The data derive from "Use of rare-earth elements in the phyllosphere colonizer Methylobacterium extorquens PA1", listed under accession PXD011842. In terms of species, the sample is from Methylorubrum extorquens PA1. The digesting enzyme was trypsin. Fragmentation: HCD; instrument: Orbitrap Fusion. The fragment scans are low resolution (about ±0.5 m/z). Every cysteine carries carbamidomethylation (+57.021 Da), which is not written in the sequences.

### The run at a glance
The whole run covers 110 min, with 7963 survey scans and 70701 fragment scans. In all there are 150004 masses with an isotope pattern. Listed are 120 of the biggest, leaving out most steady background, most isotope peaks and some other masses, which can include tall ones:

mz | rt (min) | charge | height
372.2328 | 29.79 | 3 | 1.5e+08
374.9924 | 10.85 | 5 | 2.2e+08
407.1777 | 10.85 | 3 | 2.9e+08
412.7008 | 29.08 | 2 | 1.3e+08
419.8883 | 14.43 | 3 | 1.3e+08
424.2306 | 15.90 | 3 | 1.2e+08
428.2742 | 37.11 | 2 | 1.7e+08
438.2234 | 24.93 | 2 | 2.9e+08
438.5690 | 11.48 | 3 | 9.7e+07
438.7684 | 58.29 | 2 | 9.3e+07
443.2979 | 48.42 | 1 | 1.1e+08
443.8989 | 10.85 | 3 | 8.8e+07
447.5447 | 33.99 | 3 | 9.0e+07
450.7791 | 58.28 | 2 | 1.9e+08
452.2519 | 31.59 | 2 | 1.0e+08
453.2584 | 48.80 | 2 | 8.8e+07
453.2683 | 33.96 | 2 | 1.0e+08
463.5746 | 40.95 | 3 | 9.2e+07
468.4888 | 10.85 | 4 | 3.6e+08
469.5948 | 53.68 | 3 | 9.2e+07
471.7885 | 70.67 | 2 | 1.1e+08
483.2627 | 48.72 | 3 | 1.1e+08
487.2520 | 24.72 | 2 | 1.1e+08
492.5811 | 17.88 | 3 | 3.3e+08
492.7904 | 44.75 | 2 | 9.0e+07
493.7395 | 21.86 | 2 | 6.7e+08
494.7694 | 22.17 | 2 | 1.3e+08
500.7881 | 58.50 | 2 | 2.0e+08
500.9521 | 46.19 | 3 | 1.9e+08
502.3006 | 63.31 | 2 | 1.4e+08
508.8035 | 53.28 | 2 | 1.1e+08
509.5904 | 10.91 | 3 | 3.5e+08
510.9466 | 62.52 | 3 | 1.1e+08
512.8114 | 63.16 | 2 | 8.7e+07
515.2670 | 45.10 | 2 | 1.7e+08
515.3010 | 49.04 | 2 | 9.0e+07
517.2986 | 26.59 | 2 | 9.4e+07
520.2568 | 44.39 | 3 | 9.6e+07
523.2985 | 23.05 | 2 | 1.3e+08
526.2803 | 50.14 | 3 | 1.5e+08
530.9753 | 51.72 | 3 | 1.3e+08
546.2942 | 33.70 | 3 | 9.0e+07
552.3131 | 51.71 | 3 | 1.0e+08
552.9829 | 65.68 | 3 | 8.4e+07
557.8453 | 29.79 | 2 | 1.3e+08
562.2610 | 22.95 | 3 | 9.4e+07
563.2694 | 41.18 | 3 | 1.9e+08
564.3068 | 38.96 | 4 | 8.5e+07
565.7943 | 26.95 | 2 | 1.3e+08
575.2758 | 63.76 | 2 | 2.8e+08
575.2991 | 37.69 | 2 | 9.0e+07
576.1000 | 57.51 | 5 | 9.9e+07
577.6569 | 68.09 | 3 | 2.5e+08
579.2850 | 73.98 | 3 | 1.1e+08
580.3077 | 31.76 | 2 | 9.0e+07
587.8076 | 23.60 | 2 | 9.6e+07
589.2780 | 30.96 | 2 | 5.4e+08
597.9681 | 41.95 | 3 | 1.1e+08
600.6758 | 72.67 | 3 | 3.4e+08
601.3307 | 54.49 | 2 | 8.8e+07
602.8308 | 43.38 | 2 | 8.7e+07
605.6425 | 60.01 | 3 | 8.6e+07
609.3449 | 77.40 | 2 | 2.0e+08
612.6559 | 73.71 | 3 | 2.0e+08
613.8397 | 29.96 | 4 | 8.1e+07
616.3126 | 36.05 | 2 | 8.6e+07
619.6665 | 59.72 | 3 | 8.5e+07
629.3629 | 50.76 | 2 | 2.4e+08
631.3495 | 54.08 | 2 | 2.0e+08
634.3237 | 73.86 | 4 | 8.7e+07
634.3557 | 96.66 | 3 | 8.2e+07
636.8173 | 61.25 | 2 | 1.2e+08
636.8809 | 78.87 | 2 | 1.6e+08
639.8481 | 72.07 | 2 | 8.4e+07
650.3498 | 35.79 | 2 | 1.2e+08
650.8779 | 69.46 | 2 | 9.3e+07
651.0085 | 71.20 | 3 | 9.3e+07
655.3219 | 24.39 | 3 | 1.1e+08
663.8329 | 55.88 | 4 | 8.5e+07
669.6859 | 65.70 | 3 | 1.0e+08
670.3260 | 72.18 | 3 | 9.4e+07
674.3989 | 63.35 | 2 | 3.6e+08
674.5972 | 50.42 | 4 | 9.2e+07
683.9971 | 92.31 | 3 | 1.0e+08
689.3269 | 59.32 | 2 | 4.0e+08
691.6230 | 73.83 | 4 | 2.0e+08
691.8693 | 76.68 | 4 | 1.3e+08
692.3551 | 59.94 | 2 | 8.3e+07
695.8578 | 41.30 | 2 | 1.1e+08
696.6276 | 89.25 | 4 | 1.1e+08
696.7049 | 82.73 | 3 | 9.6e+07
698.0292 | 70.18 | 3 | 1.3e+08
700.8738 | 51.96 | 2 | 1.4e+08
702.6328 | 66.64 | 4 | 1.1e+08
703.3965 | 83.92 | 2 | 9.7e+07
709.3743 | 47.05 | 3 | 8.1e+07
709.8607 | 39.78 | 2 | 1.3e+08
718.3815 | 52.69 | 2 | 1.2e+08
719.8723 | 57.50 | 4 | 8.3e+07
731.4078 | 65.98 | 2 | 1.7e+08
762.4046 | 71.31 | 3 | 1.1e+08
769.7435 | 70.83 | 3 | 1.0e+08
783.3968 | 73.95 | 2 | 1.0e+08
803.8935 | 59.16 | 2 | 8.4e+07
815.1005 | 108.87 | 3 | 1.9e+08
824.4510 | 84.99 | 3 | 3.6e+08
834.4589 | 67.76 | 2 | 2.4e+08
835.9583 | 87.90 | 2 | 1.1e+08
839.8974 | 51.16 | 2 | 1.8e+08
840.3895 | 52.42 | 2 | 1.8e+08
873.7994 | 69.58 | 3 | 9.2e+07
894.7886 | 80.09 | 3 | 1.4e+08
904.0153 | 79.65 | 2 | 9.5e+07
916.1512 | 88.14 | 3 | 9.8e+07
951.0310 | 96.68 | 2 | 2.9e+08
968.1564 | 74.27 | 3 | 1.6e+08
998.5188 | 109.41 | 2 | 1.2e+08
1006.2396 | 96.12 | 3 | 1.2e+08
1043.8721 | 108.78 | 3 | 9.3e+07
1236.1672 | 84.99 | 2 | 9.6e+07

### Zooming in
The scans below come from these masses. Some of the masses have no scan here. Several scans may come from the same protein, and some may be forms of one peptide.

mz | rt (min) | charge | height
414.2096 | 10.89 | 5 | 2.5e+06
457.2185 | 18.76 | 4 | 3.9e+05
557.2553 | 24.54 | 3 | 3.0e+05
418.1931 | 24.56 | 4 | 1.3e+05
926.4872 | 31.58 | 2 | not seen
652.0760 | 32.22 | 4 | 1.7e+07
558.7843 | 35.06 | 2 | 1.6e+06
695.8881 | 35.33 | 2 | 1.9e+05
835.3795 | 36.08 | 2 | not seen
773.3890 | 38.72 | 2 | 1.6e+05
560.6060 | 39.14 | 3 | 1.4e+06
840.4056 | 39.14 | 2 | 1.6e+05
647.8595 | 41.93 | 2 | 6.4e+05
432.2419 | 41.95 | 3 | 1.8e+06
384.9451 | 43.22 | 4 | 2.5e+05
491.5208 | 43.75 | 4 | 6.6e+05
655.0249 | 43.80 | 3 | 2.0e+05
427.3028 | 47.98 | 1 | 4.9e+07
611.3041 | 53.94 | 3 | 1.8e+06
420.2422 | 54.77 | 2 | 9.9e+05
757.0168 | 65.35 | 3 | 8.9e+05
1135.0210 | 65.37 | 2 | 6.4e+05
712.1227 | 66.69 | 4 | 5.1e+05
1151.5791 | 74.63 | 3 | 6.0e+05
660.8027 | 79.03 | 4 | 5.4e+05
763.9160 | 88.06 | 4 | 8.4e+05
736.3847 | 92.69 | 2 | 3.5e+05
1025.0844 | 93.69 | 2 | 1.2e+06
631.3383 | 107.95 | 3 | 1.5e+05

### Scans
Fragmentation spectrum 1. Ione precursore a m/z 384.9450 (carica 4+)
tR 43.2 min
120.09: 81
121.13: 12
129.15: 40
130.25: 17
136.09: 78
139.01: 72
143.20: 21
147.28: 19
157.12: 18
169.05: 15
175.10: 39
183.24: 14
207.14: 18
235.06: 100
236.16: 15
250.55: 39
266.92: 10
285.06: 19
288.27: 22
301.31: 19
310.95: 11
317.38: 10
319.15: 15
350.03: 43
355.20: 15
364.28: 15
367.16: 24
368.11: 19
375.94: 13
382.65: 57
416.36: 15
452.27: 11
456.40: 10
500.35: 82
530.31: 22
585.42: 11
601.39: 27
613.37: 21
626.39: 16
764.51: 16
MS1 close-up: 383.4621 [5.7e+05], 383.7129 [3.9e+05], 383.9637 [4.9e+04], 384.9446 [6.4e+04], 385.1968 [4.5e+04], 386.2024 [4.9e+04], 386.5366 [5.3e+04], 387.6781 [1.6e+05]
Peak identities:
m/z 120.09: immonium F
m/z 136.09: immonium Y
m/z 157.12: y1-H2O
m/z 175.10: y1
m/z 207.14: a2
m/z 235.06: b2
m/z 288.27: y2
m/z 301.31: y5++
m/z 364.28: b3-H2O
m/z 382.65: y6++
m/z 416.36: y3
m/z 456.40: y7++
m/z 530.31: y4
m/z 601.39: y5
m/z 626.39: b5
m/z 764.51: y6
Rank 1: PHFEDFYANKLR
Conf.: 99%
From: Uncharacterized protein (BK022_15125, A0A1S1P3Z5, Methylorubrum extorquens)

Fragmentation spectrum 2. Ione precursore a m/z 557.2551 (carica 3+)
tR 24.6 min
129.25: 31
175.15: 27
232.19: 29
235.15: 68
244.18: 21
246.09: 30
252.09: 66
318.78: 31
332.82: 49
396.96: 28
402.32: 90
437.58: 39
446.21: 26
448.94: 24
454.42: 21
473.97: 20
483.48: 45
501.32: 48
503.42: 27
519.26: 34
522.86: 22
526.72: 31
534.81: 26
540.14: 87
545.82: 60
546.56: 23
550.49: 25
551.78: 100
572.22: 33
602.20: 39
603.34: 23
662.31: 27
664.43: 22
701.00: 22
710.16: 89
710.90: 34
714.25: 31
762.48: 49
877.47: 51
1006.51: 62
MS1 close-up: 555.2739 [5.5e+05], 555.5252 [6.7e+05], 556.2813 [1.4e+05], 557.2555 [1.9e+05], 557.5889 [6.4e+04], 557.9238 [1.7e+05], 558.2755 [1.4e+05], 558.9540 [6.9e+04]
Peak identities:
m/z 175.15: y1
m/z 232.19: y2
m/z 235.15: b2-NH3
m/z 252.09: b2
m/z 332.82: b6++
m/z 402.32: y4
m/z 473.97: y13+++
m/z 501.32: y5
m/z 519.26: y14+++
m/z 534.81: b9++
m/z 572.22: y10++
m/z 664.43: b6
m/z 701.00: y13-H2O++
m/z 710.16: y13++
m/z 762.48: y7
m/z 877.47: y8
m/z 1006.51: y9
Rank 1: NHGAFHEDCTVGIGR
Conf.: 99%
From: NADPH-dependent 7-cyano-7-deazaguanine reductase (queF, A9W6G8, Methylorubrum extorquens)

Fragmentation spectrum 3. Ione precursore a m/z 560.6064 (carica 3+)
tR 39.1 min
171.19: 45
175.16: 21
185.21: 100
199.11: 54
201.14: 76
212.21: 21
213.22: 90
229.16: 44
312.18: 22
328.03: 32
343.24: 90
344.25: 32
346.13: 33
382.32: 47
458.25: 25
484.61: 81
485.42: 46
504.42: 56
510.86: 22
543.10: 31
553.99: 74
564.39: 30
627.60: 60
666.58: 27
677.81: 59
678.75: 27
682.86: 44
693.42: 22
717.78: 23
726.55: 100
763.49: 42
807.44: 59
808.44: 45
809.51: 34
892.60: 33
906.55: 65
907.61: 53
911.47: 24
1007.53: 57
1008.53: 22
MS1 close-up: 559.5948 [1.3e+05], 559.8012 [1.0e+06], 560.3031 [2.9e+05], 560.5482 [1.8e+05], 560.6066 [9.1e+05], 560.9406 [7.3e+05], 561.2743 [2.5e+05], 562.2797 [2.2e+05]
Peak identities:
m/z 175.16: y1
m/z 201.14: a2
m/z 229.16: b2
m/z 343.24: y3
m/z 382.32: y7++
m/z 458.25: y4
m/z 504.42: y9++
m/z 553.99: y10++
m/z 627.60: y11++
m/z 666.58: y6
m/z 677.81: y12++
m/z 717.78: b13++ or y13-H2O++
m/z 726.55: y13++
m/z 763.49: y7
m/z 892.60: y8
m/z 1007.53: y9
m/z 1008.53: y9 isotope
Rank 1: VEPTFVDEPAHDPAR
Conf.: 99%
From: SPOR domain-containing protein (TK0001_2310, A0A2N9ANN9, Methylorubrum extorquens)

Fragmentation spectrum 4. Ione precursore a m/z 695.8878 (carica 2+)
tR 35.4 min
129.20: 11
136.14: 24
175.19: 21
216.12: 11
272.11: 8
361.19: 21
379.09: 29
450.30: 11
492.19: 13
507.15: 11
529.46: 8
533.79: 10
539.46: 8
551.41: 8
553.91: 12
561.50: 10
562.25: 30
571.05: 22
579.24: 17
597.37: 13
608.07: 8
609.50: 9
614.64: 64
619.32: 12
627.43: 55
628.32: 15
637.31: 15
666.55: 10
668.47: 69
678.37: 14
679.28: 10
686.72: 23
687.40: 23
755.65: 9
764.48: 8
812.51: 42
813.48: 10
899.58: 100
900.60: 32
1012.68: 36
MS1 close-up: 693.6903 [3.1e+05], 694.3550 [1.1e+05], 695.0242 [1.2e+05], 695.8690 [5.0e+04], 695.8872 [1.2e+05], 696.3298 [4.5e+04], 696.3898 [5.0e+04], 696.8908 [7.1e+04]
Peak identities:
m/z 175.19: y1
m/z 361.19: b3-H2O
m/z 379.09: b3
m/z 450.30: y8++
m/z 492.19: b4
m/z 551.41: a5
m/z 562.25: b5-NH3
m/z 571.05: y10++
m/z 579.24: b5
m/z 614.64: y11++
m/z 619.32: b6-NH3
m/z 627.43: y5
m/z 628.32: y5 isotope
m/z 686.72: precursor-H2O++
m/z 755.65: y6
m/z 764.48: b7
m/z 812.51: y7
m/z 813.48: y7 isotope
m/z 899.58: y8
m/z 900.60: y8 isotope
m/z 1012.68: y9
Rank 1: YSQLSGKPELIR
Conf.: 99%
From: SPOR domain-containing protein (TK0001_2310, A0A2N9ANN9, Methylorubrum extorquens)

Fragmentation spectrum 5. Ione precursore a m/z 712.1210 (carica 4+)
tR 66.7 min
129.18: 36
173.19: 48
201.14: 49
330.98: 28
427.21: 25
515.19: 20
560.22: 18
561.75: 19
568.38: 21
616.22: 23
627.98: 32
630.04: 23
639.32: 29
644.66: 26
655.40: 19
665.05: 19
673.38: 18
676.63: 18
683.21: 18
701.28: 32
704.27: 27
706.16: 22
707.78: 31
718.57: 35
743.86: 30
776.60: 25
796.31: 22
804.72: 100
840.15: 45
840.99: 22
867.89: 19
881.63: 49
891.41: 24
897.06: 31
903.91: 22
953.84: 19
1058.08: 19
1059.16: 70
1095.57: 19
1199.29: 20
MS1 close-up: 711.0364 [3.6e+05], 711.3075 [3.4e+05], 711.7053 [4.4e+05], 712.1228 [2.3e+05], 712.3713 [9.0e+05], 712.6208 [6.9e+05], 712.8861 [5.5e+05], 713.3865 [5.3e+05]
Peak identities:
m/z 173.19: a2
m/z 201.14: b2
m/z 639.32: b13-H2O++
m/z 673.38: y19+++
m/z 683.21: y12++
m/z 706.16: b14++ or y20+++
m/z 707.78: precursor-H2O++++
m/z 718.57: y13++
m/z 804.72: y15++
m/z 840.15: y16++
m/z 1058.08: y20++
Rank 1: SLLCEGAPILIAGDANADRPVLHEASR
Conf.: 90%
From: Dihydrolipoyl dehydrogenase (BK022_10025, A0A1S1P691, Methylorubrum extorquens)

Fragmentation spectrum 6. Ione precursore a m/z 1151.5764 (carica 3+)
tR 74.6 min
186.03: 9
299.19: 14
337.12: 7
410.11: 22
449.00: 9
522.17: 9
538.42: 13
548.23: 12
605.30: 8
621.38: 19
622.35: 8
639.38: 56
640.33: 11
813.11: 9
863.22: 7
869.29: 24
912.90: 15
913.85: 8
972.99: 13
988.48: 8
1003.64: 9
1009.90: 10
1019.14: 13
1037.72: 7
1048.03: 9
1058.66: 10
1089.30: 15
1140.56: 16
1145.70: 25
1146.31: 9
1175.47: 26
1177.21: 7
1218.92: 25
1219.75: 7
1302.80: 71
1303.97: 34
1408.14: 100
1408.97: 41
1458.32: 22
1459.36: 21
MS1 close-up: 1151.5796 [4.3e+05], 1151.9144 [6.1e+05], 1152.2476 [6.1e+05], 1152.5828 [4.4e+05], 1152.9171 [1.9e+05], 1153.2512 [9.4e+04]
Peak identities:
m/z 410.11: b4
m/z 522.17: y4
m/z 538.42: b5
m/z 621.38: b6-H2O
m/z 639.38: b6
m/z 640.33: b6 isotope
m/z 813.11: y14++ or y22+++
m/z 972.99: y27+++
m/z 1140.56: y10-H2O
m/z 1145.70: precursor-H2O+++
m/z 1175.47: y21++
m/z 1218.92: y22++
m/z 1302.80: y24++
m/z 1408.14: y26++
m/z 1458.32: y27++
Rank 1: [-17.0265]-QLGQQTPLPASPEAAQLDRVPNPHADTDYLAR
Conf.: 90%
From: NADPH-dependent 7-cyano-7-deazaguanine reductase (queF, A9W6G8, Methylorubrum extorquens)

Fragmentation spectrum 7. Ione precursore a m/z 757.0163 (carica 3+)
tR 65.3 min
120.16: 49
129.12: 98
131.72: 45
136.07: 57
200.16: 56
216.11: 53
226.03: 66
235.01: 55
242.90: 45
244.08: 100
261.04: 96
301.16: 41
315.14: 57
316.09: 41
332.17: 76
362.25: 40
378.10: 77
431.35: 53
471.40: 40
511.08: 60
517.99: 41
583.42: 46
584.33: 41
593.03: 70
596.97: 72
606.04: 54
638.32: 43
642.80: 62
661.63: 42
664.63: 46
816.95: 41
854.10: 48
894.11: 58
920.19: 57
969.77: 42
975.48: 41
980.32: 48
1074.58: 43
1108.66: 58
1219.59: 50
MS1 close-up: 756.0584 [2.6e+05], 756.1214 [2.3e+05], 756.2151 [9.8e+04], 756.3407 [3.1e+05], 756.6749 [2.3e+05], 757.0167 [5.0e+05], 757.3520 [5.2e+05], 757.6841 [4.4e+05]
Peak identities:
m/z 120.16: immonium F
m/z 216.11: a2
m/z 244.08: b2
m/z 261.04: y2
m/z 315.14: b3
m/z 332.17: y3
m/z 431.35: y4
m/z 920.19: b18++ or b9
m/z 969.77: b19++
m/z 980.32: y9
m/z 1108.66: y11
Rank 1: NEASSLCSALQGAGGQCFVAKN
Conf.: 90%
From: SPOR domain-containing protein (TK0001_2310, A0A2N9ANN9, Methylorubrum extorquens)

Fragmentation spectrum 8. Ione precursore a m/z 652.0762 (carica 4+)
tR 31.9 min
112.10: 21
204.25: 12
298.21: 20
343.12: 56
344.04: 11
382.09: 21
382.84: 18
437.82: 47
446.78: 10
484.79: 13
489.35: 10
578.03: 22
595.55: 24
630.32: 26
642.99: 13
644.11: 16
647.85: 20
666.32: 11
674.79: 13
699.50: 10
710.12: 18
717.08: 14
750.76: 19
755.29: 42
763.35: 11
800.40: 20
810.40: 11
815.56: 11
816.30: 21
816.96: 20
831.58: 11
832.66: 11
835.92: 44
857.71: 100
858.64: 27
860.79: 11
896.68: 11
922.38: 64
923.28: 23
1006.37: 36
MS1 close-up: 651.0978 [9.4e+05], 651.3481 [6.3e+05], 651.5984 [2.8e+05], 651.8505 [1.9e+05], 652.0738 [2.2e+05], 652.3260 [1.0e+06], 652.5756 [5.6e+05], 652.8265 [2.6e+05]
Against scan 3, the neutral mass is about 925.48 Da heavier. Shared peaks include that scan's y3, y6 and y7.
Peak identities:
m/z 298.21: y5++
m/z 343.12: y3
m/z 484.79: y13+++
m/z 578.03: b11++
m/z 647.85: precursor-H2O++++
m/z 666.32: y6
m/z 699.50: b7
m/z 750.76: b14++
m/z 755.29: b21+++
m/z 763.35: y7
m/z 800.40: b15++
m/z 831.58: y15-H2O++
m/z 857.71: b16++
m/z 922.38: b17++
m/z 1006.37: b19++
Rank 1: ASETGRPARVEPTFVDEPAHDPAR
Conf.: 90%
From: SPOR domain-containing protein (TK0001_2310, A0A2N9ANN9, Methylorubrum extorquens)

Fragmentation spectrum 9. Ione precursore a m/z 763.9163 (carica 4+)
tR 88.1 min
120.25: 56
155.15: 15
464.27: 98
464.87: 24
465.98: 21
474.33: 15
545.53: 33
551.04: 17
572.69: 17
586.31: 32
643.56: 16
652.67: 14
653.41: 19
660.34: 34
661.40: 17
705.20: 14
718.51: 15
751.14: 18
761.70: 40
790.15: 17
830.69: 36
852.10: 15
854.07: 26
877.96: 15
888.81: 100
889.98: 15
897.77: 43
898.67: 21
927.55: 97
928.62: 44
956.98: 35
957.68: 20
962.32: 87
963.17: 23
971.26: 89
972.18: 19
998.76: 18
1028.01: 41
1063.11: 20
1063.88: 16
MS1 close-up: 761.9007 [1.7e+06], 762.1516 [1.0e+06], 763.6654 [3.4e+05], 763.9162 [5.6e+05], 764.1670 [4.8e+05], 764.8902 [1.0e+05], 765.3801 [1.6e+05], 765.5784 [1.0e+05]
Peak identities:
m/z 120.25: immonium F
m/z 474.33: y4
m/z 545.53: y5
m/z 572.69: b10++
m/z 643.56: y6-NH3
m/z 652.67: b6-NH3
m/z 660.34: y6
m/z 661.40: y6 isotope
m/z 705.20: b13++
m/z 761.70: b14++
m/z 790.15: b15++
m/z 830.69: y8
m/z 854.07: b16++
m/z 888.81: b17-H2O++ or y26-H2O+++
m/z 897.77: b17++
m/z 927.55: y9
m/z 928.62: y9 isotope
m/z 962.32: b18-H2O++
m/z 971.26: b18++
m/z 998.76: y10
m/z 1028.01: b19++
m/z 1063.11: b20++
Rank 1: VRDGQLTFILAHGIGQSFIAPGIDAAEVR picked at isotope +1
Conf.: 90%
From: 3-dehydroquinate synthase (aroB, A0A1S1P817, Methylorubrum extorquens)

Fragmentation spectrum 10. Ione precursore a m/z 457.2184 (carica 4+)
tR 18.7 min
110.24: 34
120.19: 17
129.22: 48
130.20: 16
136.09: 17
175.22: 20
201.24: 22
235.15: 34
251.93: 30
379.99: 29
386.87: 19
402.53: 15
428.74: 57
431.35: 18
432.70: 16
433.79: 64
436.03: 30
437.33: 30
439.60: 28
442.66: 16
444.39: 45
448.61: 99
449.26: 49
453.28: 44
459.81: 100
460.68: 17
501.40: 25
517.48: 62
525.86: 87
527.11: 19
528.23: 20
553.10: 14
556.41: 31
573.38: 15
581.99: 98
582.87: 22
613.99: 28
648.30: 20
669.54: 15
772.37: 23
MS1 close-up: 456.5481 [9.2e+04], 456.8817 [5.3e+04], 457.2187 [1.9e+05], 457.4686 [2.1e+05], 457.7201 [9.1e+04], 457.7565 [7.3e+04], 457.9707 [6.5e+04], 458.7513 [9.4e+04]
Peak identities:
m/z 110.24: immonium H
m/z 120.19: immonium F
m/z 175.22: y1
m/z 251.93: b2
m/z 379.99: b4
m/z 433.79: y11+++
m/z 442.66: b12+++
m/z 459.81: y8++
m/z 501.40: y4
m/z 517.48: y9++
m/z 525.86: y14+++ or b9-H2O++
m/z 527.11: b5
m/z 581.99: y10++
Rank 1: NHGAFHEDCTVGIGRR
Conf.: 99%
From: NADPH-dependent 7-cyano-7-deazaguanine reductase (queF, A9W6G8, Methylorubrum extorquens)

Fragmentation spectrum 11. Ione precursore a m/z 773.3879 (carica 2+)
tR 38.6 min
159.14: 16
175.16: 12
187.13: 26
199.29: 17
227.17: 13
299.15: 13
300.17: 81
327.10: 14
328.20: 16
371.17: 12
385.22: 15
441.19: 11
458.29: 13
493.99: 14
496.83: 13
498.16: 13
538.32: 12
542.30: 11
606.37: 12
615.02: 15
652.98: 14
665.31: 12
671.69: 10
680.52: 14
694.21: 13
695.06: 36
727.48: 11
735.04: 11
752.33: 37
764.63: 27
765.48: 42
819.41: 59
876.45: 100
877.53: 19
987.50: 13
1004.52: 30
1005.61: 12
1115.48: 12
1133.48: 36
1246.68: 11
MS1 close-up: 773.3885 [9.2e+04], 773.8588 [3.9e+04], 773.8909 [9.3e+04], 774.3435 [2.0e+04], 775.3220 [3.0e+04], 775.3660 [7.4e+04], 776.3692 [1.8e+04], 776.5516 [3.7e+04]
Peak identities:
m/z 159.14: a2
m/z 175.16: y1
m/z 187.13: b2
m/z 300.17: b3
m/z 385.22: a4
m/z 493.99: y10-H2O++
m/z 542.30: b5
m/z 615.02: y12-H2O++
m/z 665.31: y6
m/z 680.52: y13++
m/z 727.48: b7
m/z 764.63: precursor-H2O++
m/z 819.41: y8
m/z 876.45: y9
m/z 877.53: y9 isotope
m/z 987.50: y10-NH3
m/z 1004.52: y10
m/z 1005.61: y10 isotope
m/z 1115.48: y11-H2O
m/z 1133.48: y11
m/z 1246.68: y12
Rank 1: SVLIEQGPGGTTCAR
Conf.: 99%
From: Dihydrolipoyl dehydrogenase (BK022_10025, A0A1S1P691, Methylorubrum extorquens)

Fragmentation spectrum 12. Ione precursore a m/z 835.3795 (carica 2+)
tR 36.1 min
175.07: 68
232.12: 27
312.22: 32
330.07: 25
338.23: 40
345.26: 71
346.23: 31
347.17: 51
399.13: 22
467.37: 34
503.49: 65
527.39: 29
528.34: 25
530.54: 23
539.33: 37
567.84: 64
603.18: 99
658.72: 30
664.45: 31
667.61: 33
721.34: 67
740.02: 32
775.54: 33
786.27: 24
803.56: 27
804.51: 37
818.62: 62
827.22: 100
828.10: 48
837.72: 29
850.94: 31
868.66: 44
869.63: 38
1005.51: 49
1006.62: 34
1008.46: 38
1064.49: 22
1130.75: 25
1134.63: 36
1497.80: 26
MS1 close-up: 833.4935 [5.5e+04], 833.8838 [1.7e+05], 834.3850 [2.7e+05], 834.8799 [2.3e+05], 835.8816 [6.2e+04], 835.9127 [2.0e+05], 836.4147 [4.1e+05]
Same neutral mass as scan 2, in a different charge state, but 11 min later. Recurring here: scan 2's b6, y1 and y2.
Peak identities:
m/z 175.07: y1
m/z 232.12: y2
m/z 345.26: y3
m/z 527.39: b5
m/z 664.45: b6
m/z 827.22: precursor-NH3++
Rank 1: NHGAFHEDCTVGIGR
Conf.: 90%
From: NADPH-dependent 7-cyano-7-deazaguanine reductase (queF, A9W6G8, Methylorubrum extorquens)

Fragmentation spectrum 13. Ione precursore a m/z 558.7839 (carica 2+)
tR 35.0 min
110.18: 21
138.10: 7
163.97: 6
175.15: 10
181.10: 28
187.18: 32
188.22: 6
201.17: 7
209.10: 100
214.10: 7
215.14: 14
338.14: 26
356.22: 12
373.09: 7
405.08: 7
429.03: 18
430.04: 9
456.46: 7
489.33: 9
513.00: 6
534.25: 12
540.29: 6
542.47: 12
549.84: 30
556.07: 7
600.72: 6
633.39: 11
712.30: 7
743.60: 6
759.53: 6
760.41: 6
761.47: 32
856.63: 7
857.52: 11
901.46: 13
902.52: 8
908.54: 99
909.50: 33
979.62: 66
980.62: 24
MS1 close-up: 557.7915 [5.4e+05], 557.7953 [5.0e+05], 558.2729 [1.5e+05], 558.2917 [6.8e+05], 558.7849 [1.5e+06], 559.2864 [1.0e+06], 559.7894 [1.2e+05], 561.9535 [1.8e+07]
Peak identities:
m/z 175.15: y1
m/z 181.10: a2
m/z 209.10: b2
m/z 338.14: b3-H2O
m/z 356.22: b3
m/z 534.25: y4
m/z 549.84: precursor-H2O++
m/z 633.39: y5
m/z 712.30: b6
m/z 761.47: y6
m/z 908.54: y7
m/z 909.50: y7 isotope
m/z 979.62: y8
m/z 980.62: y8 isotope
Rank 1: HAFQVEVMR
Conf.: 99%
From: DUF192 domain-containing protein (TK0001_2753, A0A2N9APS6, Methylorubrum extorquens)

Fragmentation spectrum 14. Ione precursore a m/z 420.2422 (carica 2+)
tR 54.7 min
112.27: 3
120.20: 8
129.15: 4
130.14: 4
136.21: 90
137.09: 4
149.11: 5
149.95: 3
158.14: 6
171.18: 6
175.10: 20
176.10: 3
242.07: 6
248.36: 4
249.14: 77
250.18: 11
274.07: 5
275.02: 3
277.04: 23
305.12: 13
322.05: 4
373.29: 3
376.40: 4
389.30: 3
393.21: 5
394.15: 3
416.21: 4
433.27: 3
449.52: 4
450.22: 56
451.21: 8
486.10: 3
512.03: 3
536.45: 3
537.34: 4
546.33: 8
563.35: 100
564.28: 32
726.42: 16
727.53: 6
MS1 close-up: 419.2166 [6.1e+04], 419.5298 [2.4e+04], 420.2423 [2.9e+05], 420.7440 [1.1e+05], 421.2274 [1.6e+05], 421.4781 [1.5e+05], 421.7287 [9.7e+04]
Peak identities:
m/z 120.20: immonium F
m/z 136.21: immonium Y
m/z 158.14: y1-NH3
m/z 175.10: y1
m/z 249.14: a2
m/z 277.04: b2
m/z 305.12: y2-NH3
m/z 322.05: y2
m/z 393.21: y3
m/z 433.27: y4-NH3
m/z 450.22: y4
m/z 451.21: y4 isotope
m/z 546.33: y5-NH3
m/z 563.35: y5
m/z 564.28: y5 isotope
m/z 726.42: y6
m/z 727.53: y6 isotope
Rank 1: LYLGAFR
Conf.: 99%
From: NADPH-dependent 7-cyano-7-deazaguanine reductase (queF, A9W6G8, Methylorubrum extorquens)

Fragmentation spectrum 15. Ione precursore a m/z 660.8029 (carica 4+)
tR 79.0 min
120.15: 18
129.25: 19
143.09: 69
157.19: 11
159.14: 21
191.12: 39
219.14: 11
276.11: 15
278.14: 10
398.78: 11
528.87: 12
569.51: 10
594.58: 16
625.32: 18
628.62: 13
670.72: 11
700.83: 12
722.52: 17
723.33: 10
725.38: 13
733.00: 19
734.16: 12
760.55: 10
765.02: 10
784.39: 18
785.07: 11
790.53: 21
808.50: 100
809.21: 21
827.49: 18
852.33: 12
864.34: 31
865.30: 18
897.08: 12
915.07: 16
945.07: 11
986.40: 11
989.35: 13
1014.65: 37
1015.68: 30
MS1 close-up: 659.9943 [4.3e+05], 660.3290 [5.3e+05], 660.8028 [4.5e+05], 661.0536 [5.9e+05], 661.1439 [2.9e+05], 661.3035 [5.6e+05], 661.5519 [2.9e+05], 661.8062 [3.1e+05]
Peak identities:
m/z 120.15: immonium F
m/z 159.14: immonium W
m/z 191.12: a2
m/z 219.14: b2
m/z 278.14: y2
m/z 569.51: b15+++
m/z 722.52: y18+++
m/z 733.00: y12++
m/z 790.53: y13++
m/z 808.50: y21+++
m/z 864.34: y7
m/z 865.30: y7 isotope
m/z 986.40: y16++
m/z 1014.65: y17++
Rank 1: SMAADHGMLFDFERPAPATMWMK
Conf.: 99%
From: DUF192 domain-containing protein (TK0001_2753, A0A2N9APS6, Methylorubrum extorquens)

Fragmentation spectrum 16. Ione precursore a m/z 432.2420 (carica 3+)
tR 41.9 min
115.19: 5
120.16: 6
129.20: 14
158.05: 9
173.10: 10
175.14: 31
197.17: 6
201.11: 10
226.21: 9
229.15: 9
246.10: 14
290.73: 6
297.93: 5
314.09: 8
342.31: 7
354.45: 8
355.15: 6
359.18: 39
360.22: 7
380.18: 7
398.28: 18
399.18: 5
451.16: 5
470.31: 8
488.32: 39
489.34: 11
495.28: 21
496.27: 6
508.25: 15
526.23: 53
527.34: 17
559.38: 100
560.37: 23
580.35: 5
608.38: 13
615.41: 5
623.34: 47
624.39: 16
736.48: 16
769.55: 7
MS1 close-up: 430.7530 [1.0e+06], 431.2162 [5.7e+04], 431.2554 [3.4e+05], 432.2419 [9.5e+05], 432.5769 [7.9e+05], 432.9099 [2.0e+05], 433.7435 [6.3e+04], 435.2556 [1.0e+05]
Peak identities:
m/z 129.20: b2
m/z 158.05: y1-NH3
m/z 175.14: y1
m/z 226.21: b3
m/z 229.15: y2-NH3
m/z 246.10: y2
m/z 342.31: y3-NH3
m/z 354.45: b4
m/z 359.18: y3
m/z 360.22: y3 isotope
m/z 470.31: y4-H2O
m/z 488.32: y4
m/z 489.34: y4 isotope
m/z 508.25: b6-H2O
m/z 526.23: b6
m/z 527.34: b6 isotope
m/z 559.38: y5
m/z 560.37: y5 isotope
m/z 623.34: b7
m/z 624.39: b7 isotope
m/z 736.48: b8
m/z 769.55: y7
Rank 1: GAPKGDPLAELAR
Conf.: 99%
From: SPOR domain-containing protein (TK0001_2310, A0A2N9ANN9, Methylorubrum extorquens)

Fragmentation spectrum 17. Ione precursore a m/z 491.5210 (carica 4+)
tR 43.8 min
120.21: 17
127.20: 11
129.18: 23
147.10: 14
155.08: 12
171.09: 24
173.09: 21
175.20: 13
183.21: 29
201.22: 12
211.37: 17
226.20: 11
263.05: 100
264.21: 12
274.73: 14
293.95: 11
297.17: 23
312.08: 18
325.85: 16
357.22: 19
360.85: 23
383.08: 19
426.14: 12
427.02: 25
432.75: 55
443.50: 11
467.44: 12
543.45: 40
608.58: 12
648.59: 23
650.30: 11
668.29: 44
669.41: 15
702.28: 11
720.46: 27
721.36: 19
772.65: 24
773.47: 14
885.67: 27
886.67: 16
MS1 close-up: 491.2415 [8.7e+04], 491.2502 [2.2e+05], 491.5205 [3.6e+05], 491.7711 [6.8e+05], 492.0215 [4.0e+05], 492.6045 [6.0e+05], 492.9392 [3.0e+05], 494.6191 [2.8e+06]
Peak identities:
m/z 129.18: y1-H2O
m/z 147.10: y1
m/z 293.95: y5++
m/z 357.22: y3
m/z 383.08: b10++
m/z 432.75: y12+++
m/z 443.50: y8++
m/z 467.44: b6
m/z 543.45: y10++
m/z 648.59: y12++
m/z 650.30: b9-H2O
m/z 668.29: b9
m/z 669.41: b9 isotope
m/z 772.65: y7
m/z 773.47: y7 isotope
m/z 885.67: y8
m/z 886.67: y8 isotope
Rank 1: GTHGGGSGGPITVLADKTPLK
Conf.: 90%
From: SPOR domain-containing protein (TK0001_2310, A0A2N9ANN9, Methylorubrum extorquens)

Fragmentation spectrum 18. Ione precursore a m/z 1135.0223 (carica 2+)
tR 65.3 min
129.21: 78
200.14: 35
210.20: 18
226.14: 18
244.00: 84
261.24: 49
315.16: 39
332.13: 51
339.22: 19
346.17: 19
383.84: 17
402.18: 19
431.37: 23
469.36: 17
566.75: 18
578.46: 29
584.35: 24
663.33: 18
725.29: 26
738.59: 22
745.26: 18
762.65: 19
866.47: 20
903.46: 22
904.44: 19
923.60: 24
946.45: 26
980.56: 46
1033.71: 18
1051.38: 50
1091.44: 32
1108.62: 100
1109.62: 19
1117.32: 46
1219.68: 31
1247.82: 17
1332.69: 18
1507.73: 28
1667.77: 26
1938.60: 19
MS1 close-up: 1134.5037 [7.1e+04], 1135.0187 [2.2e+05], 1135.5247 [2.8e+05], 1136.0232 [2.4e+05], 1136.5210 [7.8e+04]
Same neutral mass as scan 7, at another charge and at about the same time. The peaks in common include that scan's b2, b3, y2, y3, y4, y9 and y11.
Peak identities:
m/z 226.14: b2-H2O
m/z 244.00: b2
m/z 261.24: y2
m/z 315.16: b3
m/z 332.13: y3
m/z 402.18: b4
m/z 431.37: y4
m/z 578.46: y5
m/z 584.35: b6-H2O
m/z 738.59: y6
m/z 745.26: b7-NH3
m/z 762.65: b7
m/z 866.47: y7
m/z 903.46: b9-NH3
m/z 923.60: y8
m/z 980.56: y9
m/z 1033.71: b10
m/z 1051.38: y10
m/z 1108.62: y11
m/z 1109.62: y11 isotope
m/z 1219.68: y12-NH3
m/z 1332.69: y13-NH3
m/z 1507.73: y15
m/z 1667.77: y16
Rank 1: NEASSLCSALQGAGGQCFVAKN
Conf.: 99%
From: SPOR domain-containing protein (TK0001_2310, A0A2N9ANN9, Methylorubrum extorquens)

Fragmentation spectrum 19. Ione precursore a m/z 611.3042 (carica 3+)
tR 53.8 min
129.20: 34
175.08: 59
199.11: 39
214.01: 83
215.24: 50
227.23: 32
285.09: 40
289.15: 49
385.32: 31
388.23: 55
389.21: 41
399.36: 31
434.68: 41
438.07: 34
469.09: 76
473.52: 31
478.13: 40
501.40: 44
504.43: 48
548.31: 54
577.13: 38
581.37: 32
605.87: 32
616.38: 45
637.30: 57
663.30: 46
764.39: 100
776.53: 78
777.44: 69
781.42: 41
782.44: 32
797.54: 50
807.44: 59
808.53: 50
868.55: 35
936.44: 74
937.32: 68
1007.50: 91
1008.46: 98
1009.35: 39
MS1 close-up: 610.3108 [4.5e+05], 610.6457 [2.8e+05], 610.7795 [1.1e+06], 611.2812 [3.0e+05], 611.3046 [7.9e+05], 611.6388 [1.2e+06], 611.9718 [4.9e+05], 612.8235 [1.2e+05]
Peak identities:
m/z 129.20: b2
m/z 175.08: y1
m/z 399.36: b8++ or b4
m/z 434.68: b9++
m/z 548.31: y4
m/z 663.30: y5
m/z 764.39: y6
Rank 1: GANRPTAEASLTDMLER
Conf.: 99%
From: Uncharacterized protein (BK022_15125, A0A1S1P3Z5, Methylorubrum extorquens)

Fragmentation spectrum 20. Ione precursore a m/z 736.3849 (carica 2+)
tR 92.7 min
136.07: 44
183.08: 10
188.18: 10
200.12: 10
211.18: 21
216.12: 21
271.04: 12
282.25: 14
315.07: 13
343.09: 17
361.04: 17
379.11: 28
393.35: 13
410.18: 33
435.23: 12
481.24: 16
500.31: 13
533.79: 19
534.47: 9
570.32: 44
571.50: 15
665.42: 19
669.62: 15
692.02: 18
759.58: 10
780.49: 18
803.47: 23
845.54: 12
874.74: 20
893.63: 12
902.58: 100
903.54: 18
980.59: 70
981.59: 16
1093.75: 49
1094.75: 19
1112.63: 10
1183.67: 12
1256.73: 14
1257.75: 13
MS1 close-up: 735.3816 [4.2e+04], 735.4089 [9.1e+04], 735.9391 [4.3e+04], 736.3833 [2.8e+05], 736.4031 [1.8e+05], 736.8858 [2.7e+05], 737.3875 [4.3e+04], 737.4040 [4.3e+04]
Peak identities:
m/z 136.07: immonium Y
m/z 188.18: a2
m/z 216.12: b2
m/z 379.11: b3
m/z 435.23: y3
m/z 534.47: y4
m/z 665.42: y5
m/z 780.49: y6
m/z 893.63: y7
m/z 980.59: y8
m/z 981.59: y8 isotope
m/z 1093.75: y9
m/z 1094.75: y9 isotope
m/z 1256.73: y10
m/z 1257.75: y10 isotope
Rank 1: NTYLSLDMVFIR
Conf.: 99%
From: DUF192 domain-containing protein (TK0001_2753, A0A2N9APS6, Methylorubrum extorquens)

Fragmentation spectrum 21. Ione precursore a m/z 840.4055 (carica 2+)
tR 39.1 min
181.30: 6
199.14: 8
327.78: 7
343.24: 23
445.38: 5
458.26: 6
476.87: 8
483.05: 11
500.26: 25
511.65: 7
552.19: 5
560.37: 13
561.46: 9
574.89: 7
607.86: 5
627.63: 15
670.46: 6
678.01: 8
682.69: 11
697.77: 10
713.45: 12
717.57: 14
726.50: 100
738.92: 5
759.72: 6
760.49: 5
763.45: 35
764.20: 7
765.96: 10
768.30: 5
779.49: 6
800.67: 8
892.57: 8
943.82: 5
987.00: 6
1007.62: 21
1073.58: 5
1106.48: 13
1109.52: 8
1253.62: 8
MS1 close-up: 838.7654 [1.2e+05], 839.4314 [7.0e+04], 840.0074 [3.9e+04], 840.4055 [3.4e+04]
Same neutral mass as scan 3, in a different charge state and at about the same time. The peaks in common include scan 3's y3, y4, y7, y8, y9, y11++, y12++ and y13++.
Peak identities:
m/z 343.24: y3
m/z 458.26: y4
m/z 627.63: y11++
m/z 678.01: y12++
m/z 717.57: y13-H2O++
m/z 726.50: y13++
m/z 763.45: y7
m/z 892.57: y8
m/z 1007.62: y9
m/z 1106.48: y10
m/z 1253.62: y11
Rank 1: VEPTFVDEPAHDPAR
Conf.: 99%
From: SPOR domain-containing protein (TK0001_2310, A0A2N9ANN9, Methylorubrum extorquens)

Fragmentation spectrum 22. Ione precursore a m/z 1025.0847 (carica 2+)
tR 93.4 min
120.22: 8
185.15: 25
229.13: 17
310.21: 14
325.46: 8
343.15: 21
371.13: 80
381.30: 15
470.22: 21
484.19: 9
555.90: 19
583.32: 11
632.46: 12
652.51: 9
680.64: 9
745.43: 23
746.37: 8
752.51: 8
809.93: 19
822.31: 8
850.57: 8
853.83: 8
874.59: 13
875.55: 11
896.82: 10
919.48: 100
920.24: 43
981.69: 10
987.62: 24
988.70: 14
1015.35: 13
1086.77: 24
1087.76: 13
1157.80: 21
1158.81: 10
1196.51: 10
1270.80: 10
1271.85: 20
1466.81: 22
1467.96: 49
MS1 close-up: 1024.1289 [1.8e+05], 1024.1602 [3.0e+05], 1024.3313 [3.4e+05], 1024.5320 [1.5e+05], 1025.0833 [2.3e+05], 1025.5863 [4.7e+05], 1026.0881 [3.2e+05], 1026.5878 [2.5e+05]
Peak identities:
m/z 185.15: a2
m/z 310.21: b3
m/z 583.32: b6
m/z 632.46: y7
m/z 652.51: a7
m/z 680.64: b7
m/z 745.43: y8
m/z 746.37: y8 isotope
m/z 874.59: y9 or b9-H2O
m/z 919.48: y19++
m/z 987.62: y10
m/z 988.70: y10 isotope
m/z 1086.77: y11
m/z 1087.76: y11 isotope
m/z 1157.80: y12 or b12-H2O
m/z 1270.80: y13
m/z 1466.81: y15
Rank 1: VIPSGEPVLAVLELNAGTAAK
Conf.: 99%
From: DUF192 domain-containing protein (TK0001_2753, A0A2N9APS6, Methylorubrum extorquens)

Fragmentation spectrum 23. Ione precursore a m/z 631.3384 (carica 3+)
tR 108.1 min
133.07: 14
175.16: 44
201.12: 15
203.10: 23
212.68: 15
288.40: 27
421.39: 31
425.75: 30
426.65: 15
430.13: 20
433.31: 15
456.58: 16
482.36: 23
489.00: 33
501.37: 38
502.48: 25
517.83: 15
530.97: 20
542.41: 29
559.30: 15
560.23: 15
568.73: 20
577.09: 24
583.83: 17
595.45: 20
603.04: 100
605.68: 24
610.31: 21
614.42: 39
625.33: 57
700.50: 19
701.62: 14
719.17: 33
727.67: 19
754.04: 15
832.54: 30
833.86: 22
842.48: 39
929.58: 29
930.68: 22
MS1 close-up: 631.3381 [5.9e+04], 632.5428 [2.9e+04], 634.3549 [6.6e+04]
Peak identities:
m/z 175.16: y1
m/z 203.10: a2
m/z 425.75: b8++
m/z 482.36: b9++
m/z 501.37: y4
m/z 614.42: y5
m/z 625.33: precursor-H2O+++
m/z 842.48: y7
m/z 929.58: y8
Rank 1: VMSTAQTMISDLLNVIR
Conf.: 99%
From: Flagellar hook protein FlgE (KEC54_04765, A0AAX3WHF2, Methylorubrum extorquens)

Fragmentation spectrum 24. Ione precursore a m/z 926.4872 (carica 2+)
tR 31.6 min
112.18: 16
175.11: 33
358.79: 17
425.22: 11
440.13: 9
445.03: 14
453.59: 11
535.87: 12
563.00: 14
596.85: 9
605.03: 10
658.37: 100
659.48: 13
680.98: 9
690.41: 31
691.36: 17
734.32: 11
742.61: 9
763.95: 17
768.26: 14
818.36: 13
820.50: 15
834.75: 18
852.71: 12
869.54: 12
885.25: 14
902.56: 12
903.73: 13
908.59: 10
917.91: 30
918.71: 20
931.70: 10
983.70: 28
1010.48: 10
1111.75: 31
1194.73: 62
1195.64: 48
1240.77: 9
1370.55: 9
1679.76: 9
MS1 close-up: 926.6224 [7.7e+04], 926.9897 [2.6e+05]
Peak identities:
m/z 175.11: y1
m/z 658.37: y6
m/z 659.48: y6 isotope
m/z 820.50: y14++
m/z 852.71: b7-NH3
m/z 869.54: b7
m/z 917.91: precursor-H2O++
m/z 983.70: y9
m/z 1111.75: y10
m/z 1194.73: b10
m/z 1195.64: b10 isotope
m/z 1240.77: y11
Rank 1: IVNREEQPLDVNQAAR
Conf.: 99%
From: SPOR domain-containing protein (TK0001_2310, A0A2N9ANN9, Methylorubrum extorquens)

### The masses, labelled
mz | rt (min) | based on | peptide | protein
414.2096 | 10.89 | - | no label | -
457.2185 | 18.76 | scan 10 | NHGAFHEDCTVGIGRR | queF
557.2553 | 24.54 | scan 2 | NHGAFHEDCTVGIGR | queF
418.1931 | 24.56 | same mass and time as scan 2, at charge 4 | NHGAFHEDCTVGIGR | queF
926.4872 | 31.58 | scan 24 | IVNREEQPLDVNQAAR | SPOR domain-containing protein (A0A2N9ANN9)
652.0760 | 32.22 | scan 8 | ASETGRPARVEPTFVDEPAHDPAR | SPOR domain-containing protein (A0A2N9ANN9)
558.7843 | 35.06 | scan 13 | HAFQVEVMR | DUF192 domain-containing protein (A0A2N9APS6)
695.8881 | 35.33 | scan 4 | YSQLSGKPELIR | SPOR domain-containing protein (A0A2N9ANN9)
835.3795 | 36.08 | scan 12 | NHGAFHEDCTVGIGR | queF
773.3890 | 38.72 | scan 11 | SVLIEQGPGGTTCAR | Dihydrolipoyl dehydrogenase (A0A1S1P691)
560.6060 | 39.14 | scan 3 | VEPTFVDEPAHDPAR | SPOR domain-containing protein (A0A2N9ANN9)
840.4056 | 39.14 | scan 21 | VEPTFVDEPAHDPAR | SPOR domain-containing protein (A0A2N9ANN9)
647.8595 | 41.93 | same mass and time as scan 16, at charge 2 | GAPKGDPLAELAR | SPOR domain-containing protein (A0A2N9ANN9)
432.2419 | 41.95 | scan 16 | GAPKGDPLAELAR | SPOR domain-containing protein (A0A2N9ANN9)
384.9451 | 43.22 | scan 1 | PHFEDFYANKLR | Uncharacterized protein (A0A1S1P3Z5)
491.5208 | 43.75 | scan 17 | GTHGGGSGGPITVLADKTPLK | SPOR domain-containing protein (A0A2N9ANN9)
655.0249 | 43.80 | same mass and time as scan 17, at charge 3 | GTHGGGSGGPITVLADKTPLK | SPOR domain-containing protein (A0A2N9ANN9)
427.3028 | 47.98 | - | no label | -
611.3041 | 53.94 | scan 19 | GANRPTAEASLTDMLER | Uncharacterized protein (A0A1S1P3Z5)
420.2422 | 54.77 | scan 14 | LYLGAFR | queF
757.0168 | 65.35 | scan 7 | NEASSLCSALQGAGGQCFVAKN | SPOR domain-containing protein (A0A2N9ANN9)
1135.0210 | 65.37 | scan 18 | NEASSLCSALQGAGGQCFVAKN | SPOR domain-containing protein (A0A2N9ANN9)
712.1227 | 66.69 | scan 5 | SLLCEGAPILIAGDANADRPVLHEASR | Dihydrolipoyl dehydrogenase (A0A1S1P691)
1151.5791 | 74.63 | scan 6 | [-17.0265]-QLGQQTPLPASPEAAQLDRVPNPHADTDYLAR | queF
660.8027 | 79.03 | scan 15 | SMAADHGMLFDFERPAPATMWMK | DUF192 domain-containing protein (A0A2N9APS6)
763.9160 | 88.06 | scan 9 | VRDGQLTFILAHGIGQSFIAPGIDAAEVR picked at isotope +1 | aroB
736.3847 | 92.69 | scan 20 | NTYLSLDMVFIR | DUF192 domain-containing protein (A0A2N9APS6)
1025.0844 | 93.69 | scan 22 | VIPSGEPVLAVLELNAGTAAK | DUF192 domain-containing protein (A0A2N9APS6)
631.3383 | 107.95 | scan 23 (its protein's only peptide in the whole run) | VMSTAQTMISDLLNVIR | Flagellar hook protein FlgE (A0AAX3WHF2) (rests on one peptide)

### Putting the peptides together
- Scans 1 and 19: 2 peptides of Uncharacterized protein (BK022_15125, A0A1S1P3Z5, Methylorubrum extorquens). These scans cover residues 2-13 and 29-45 of its 113 residues.
- Scans 2, 6, 10, 12 and 14: 4 peptides of NADPH-dependent 7-cyano-7-deazaguanine reductase (queF, A9W6G8, Methylorubrum extorquens). These scans cover residues 10-41 and 80-102 of its 153 residues.
- Scans 3, 4, 7, 8, 16, 17, 18, 21 and 24: 7 peptides of SPOR domain-containing protein (TK0001_2310, A0A2N9ANN9, Methylorubrum extorquens). These scans cover residues 38-50, 79-102, 185-205, 235-250, 420-431 and 451-472 of its 472 residues.
- Scans 5 and 11: 2 peptides of Dihydrolipoyl dehydrogenase (BK022_10025, A0A1S1P691, Methylorubrum extorquens). These scans cover residues 31-45 and 296-322 of its 460 residues.
- Scans 13, 15, 20 and 22: 4 peptides of DUF192 domain-containing protein (TK0001_2753, A0A2N9APS6, Methylorubrum extorquens). These scans cover residues 65-73, 87-121 and 140-160 of its 176 residues.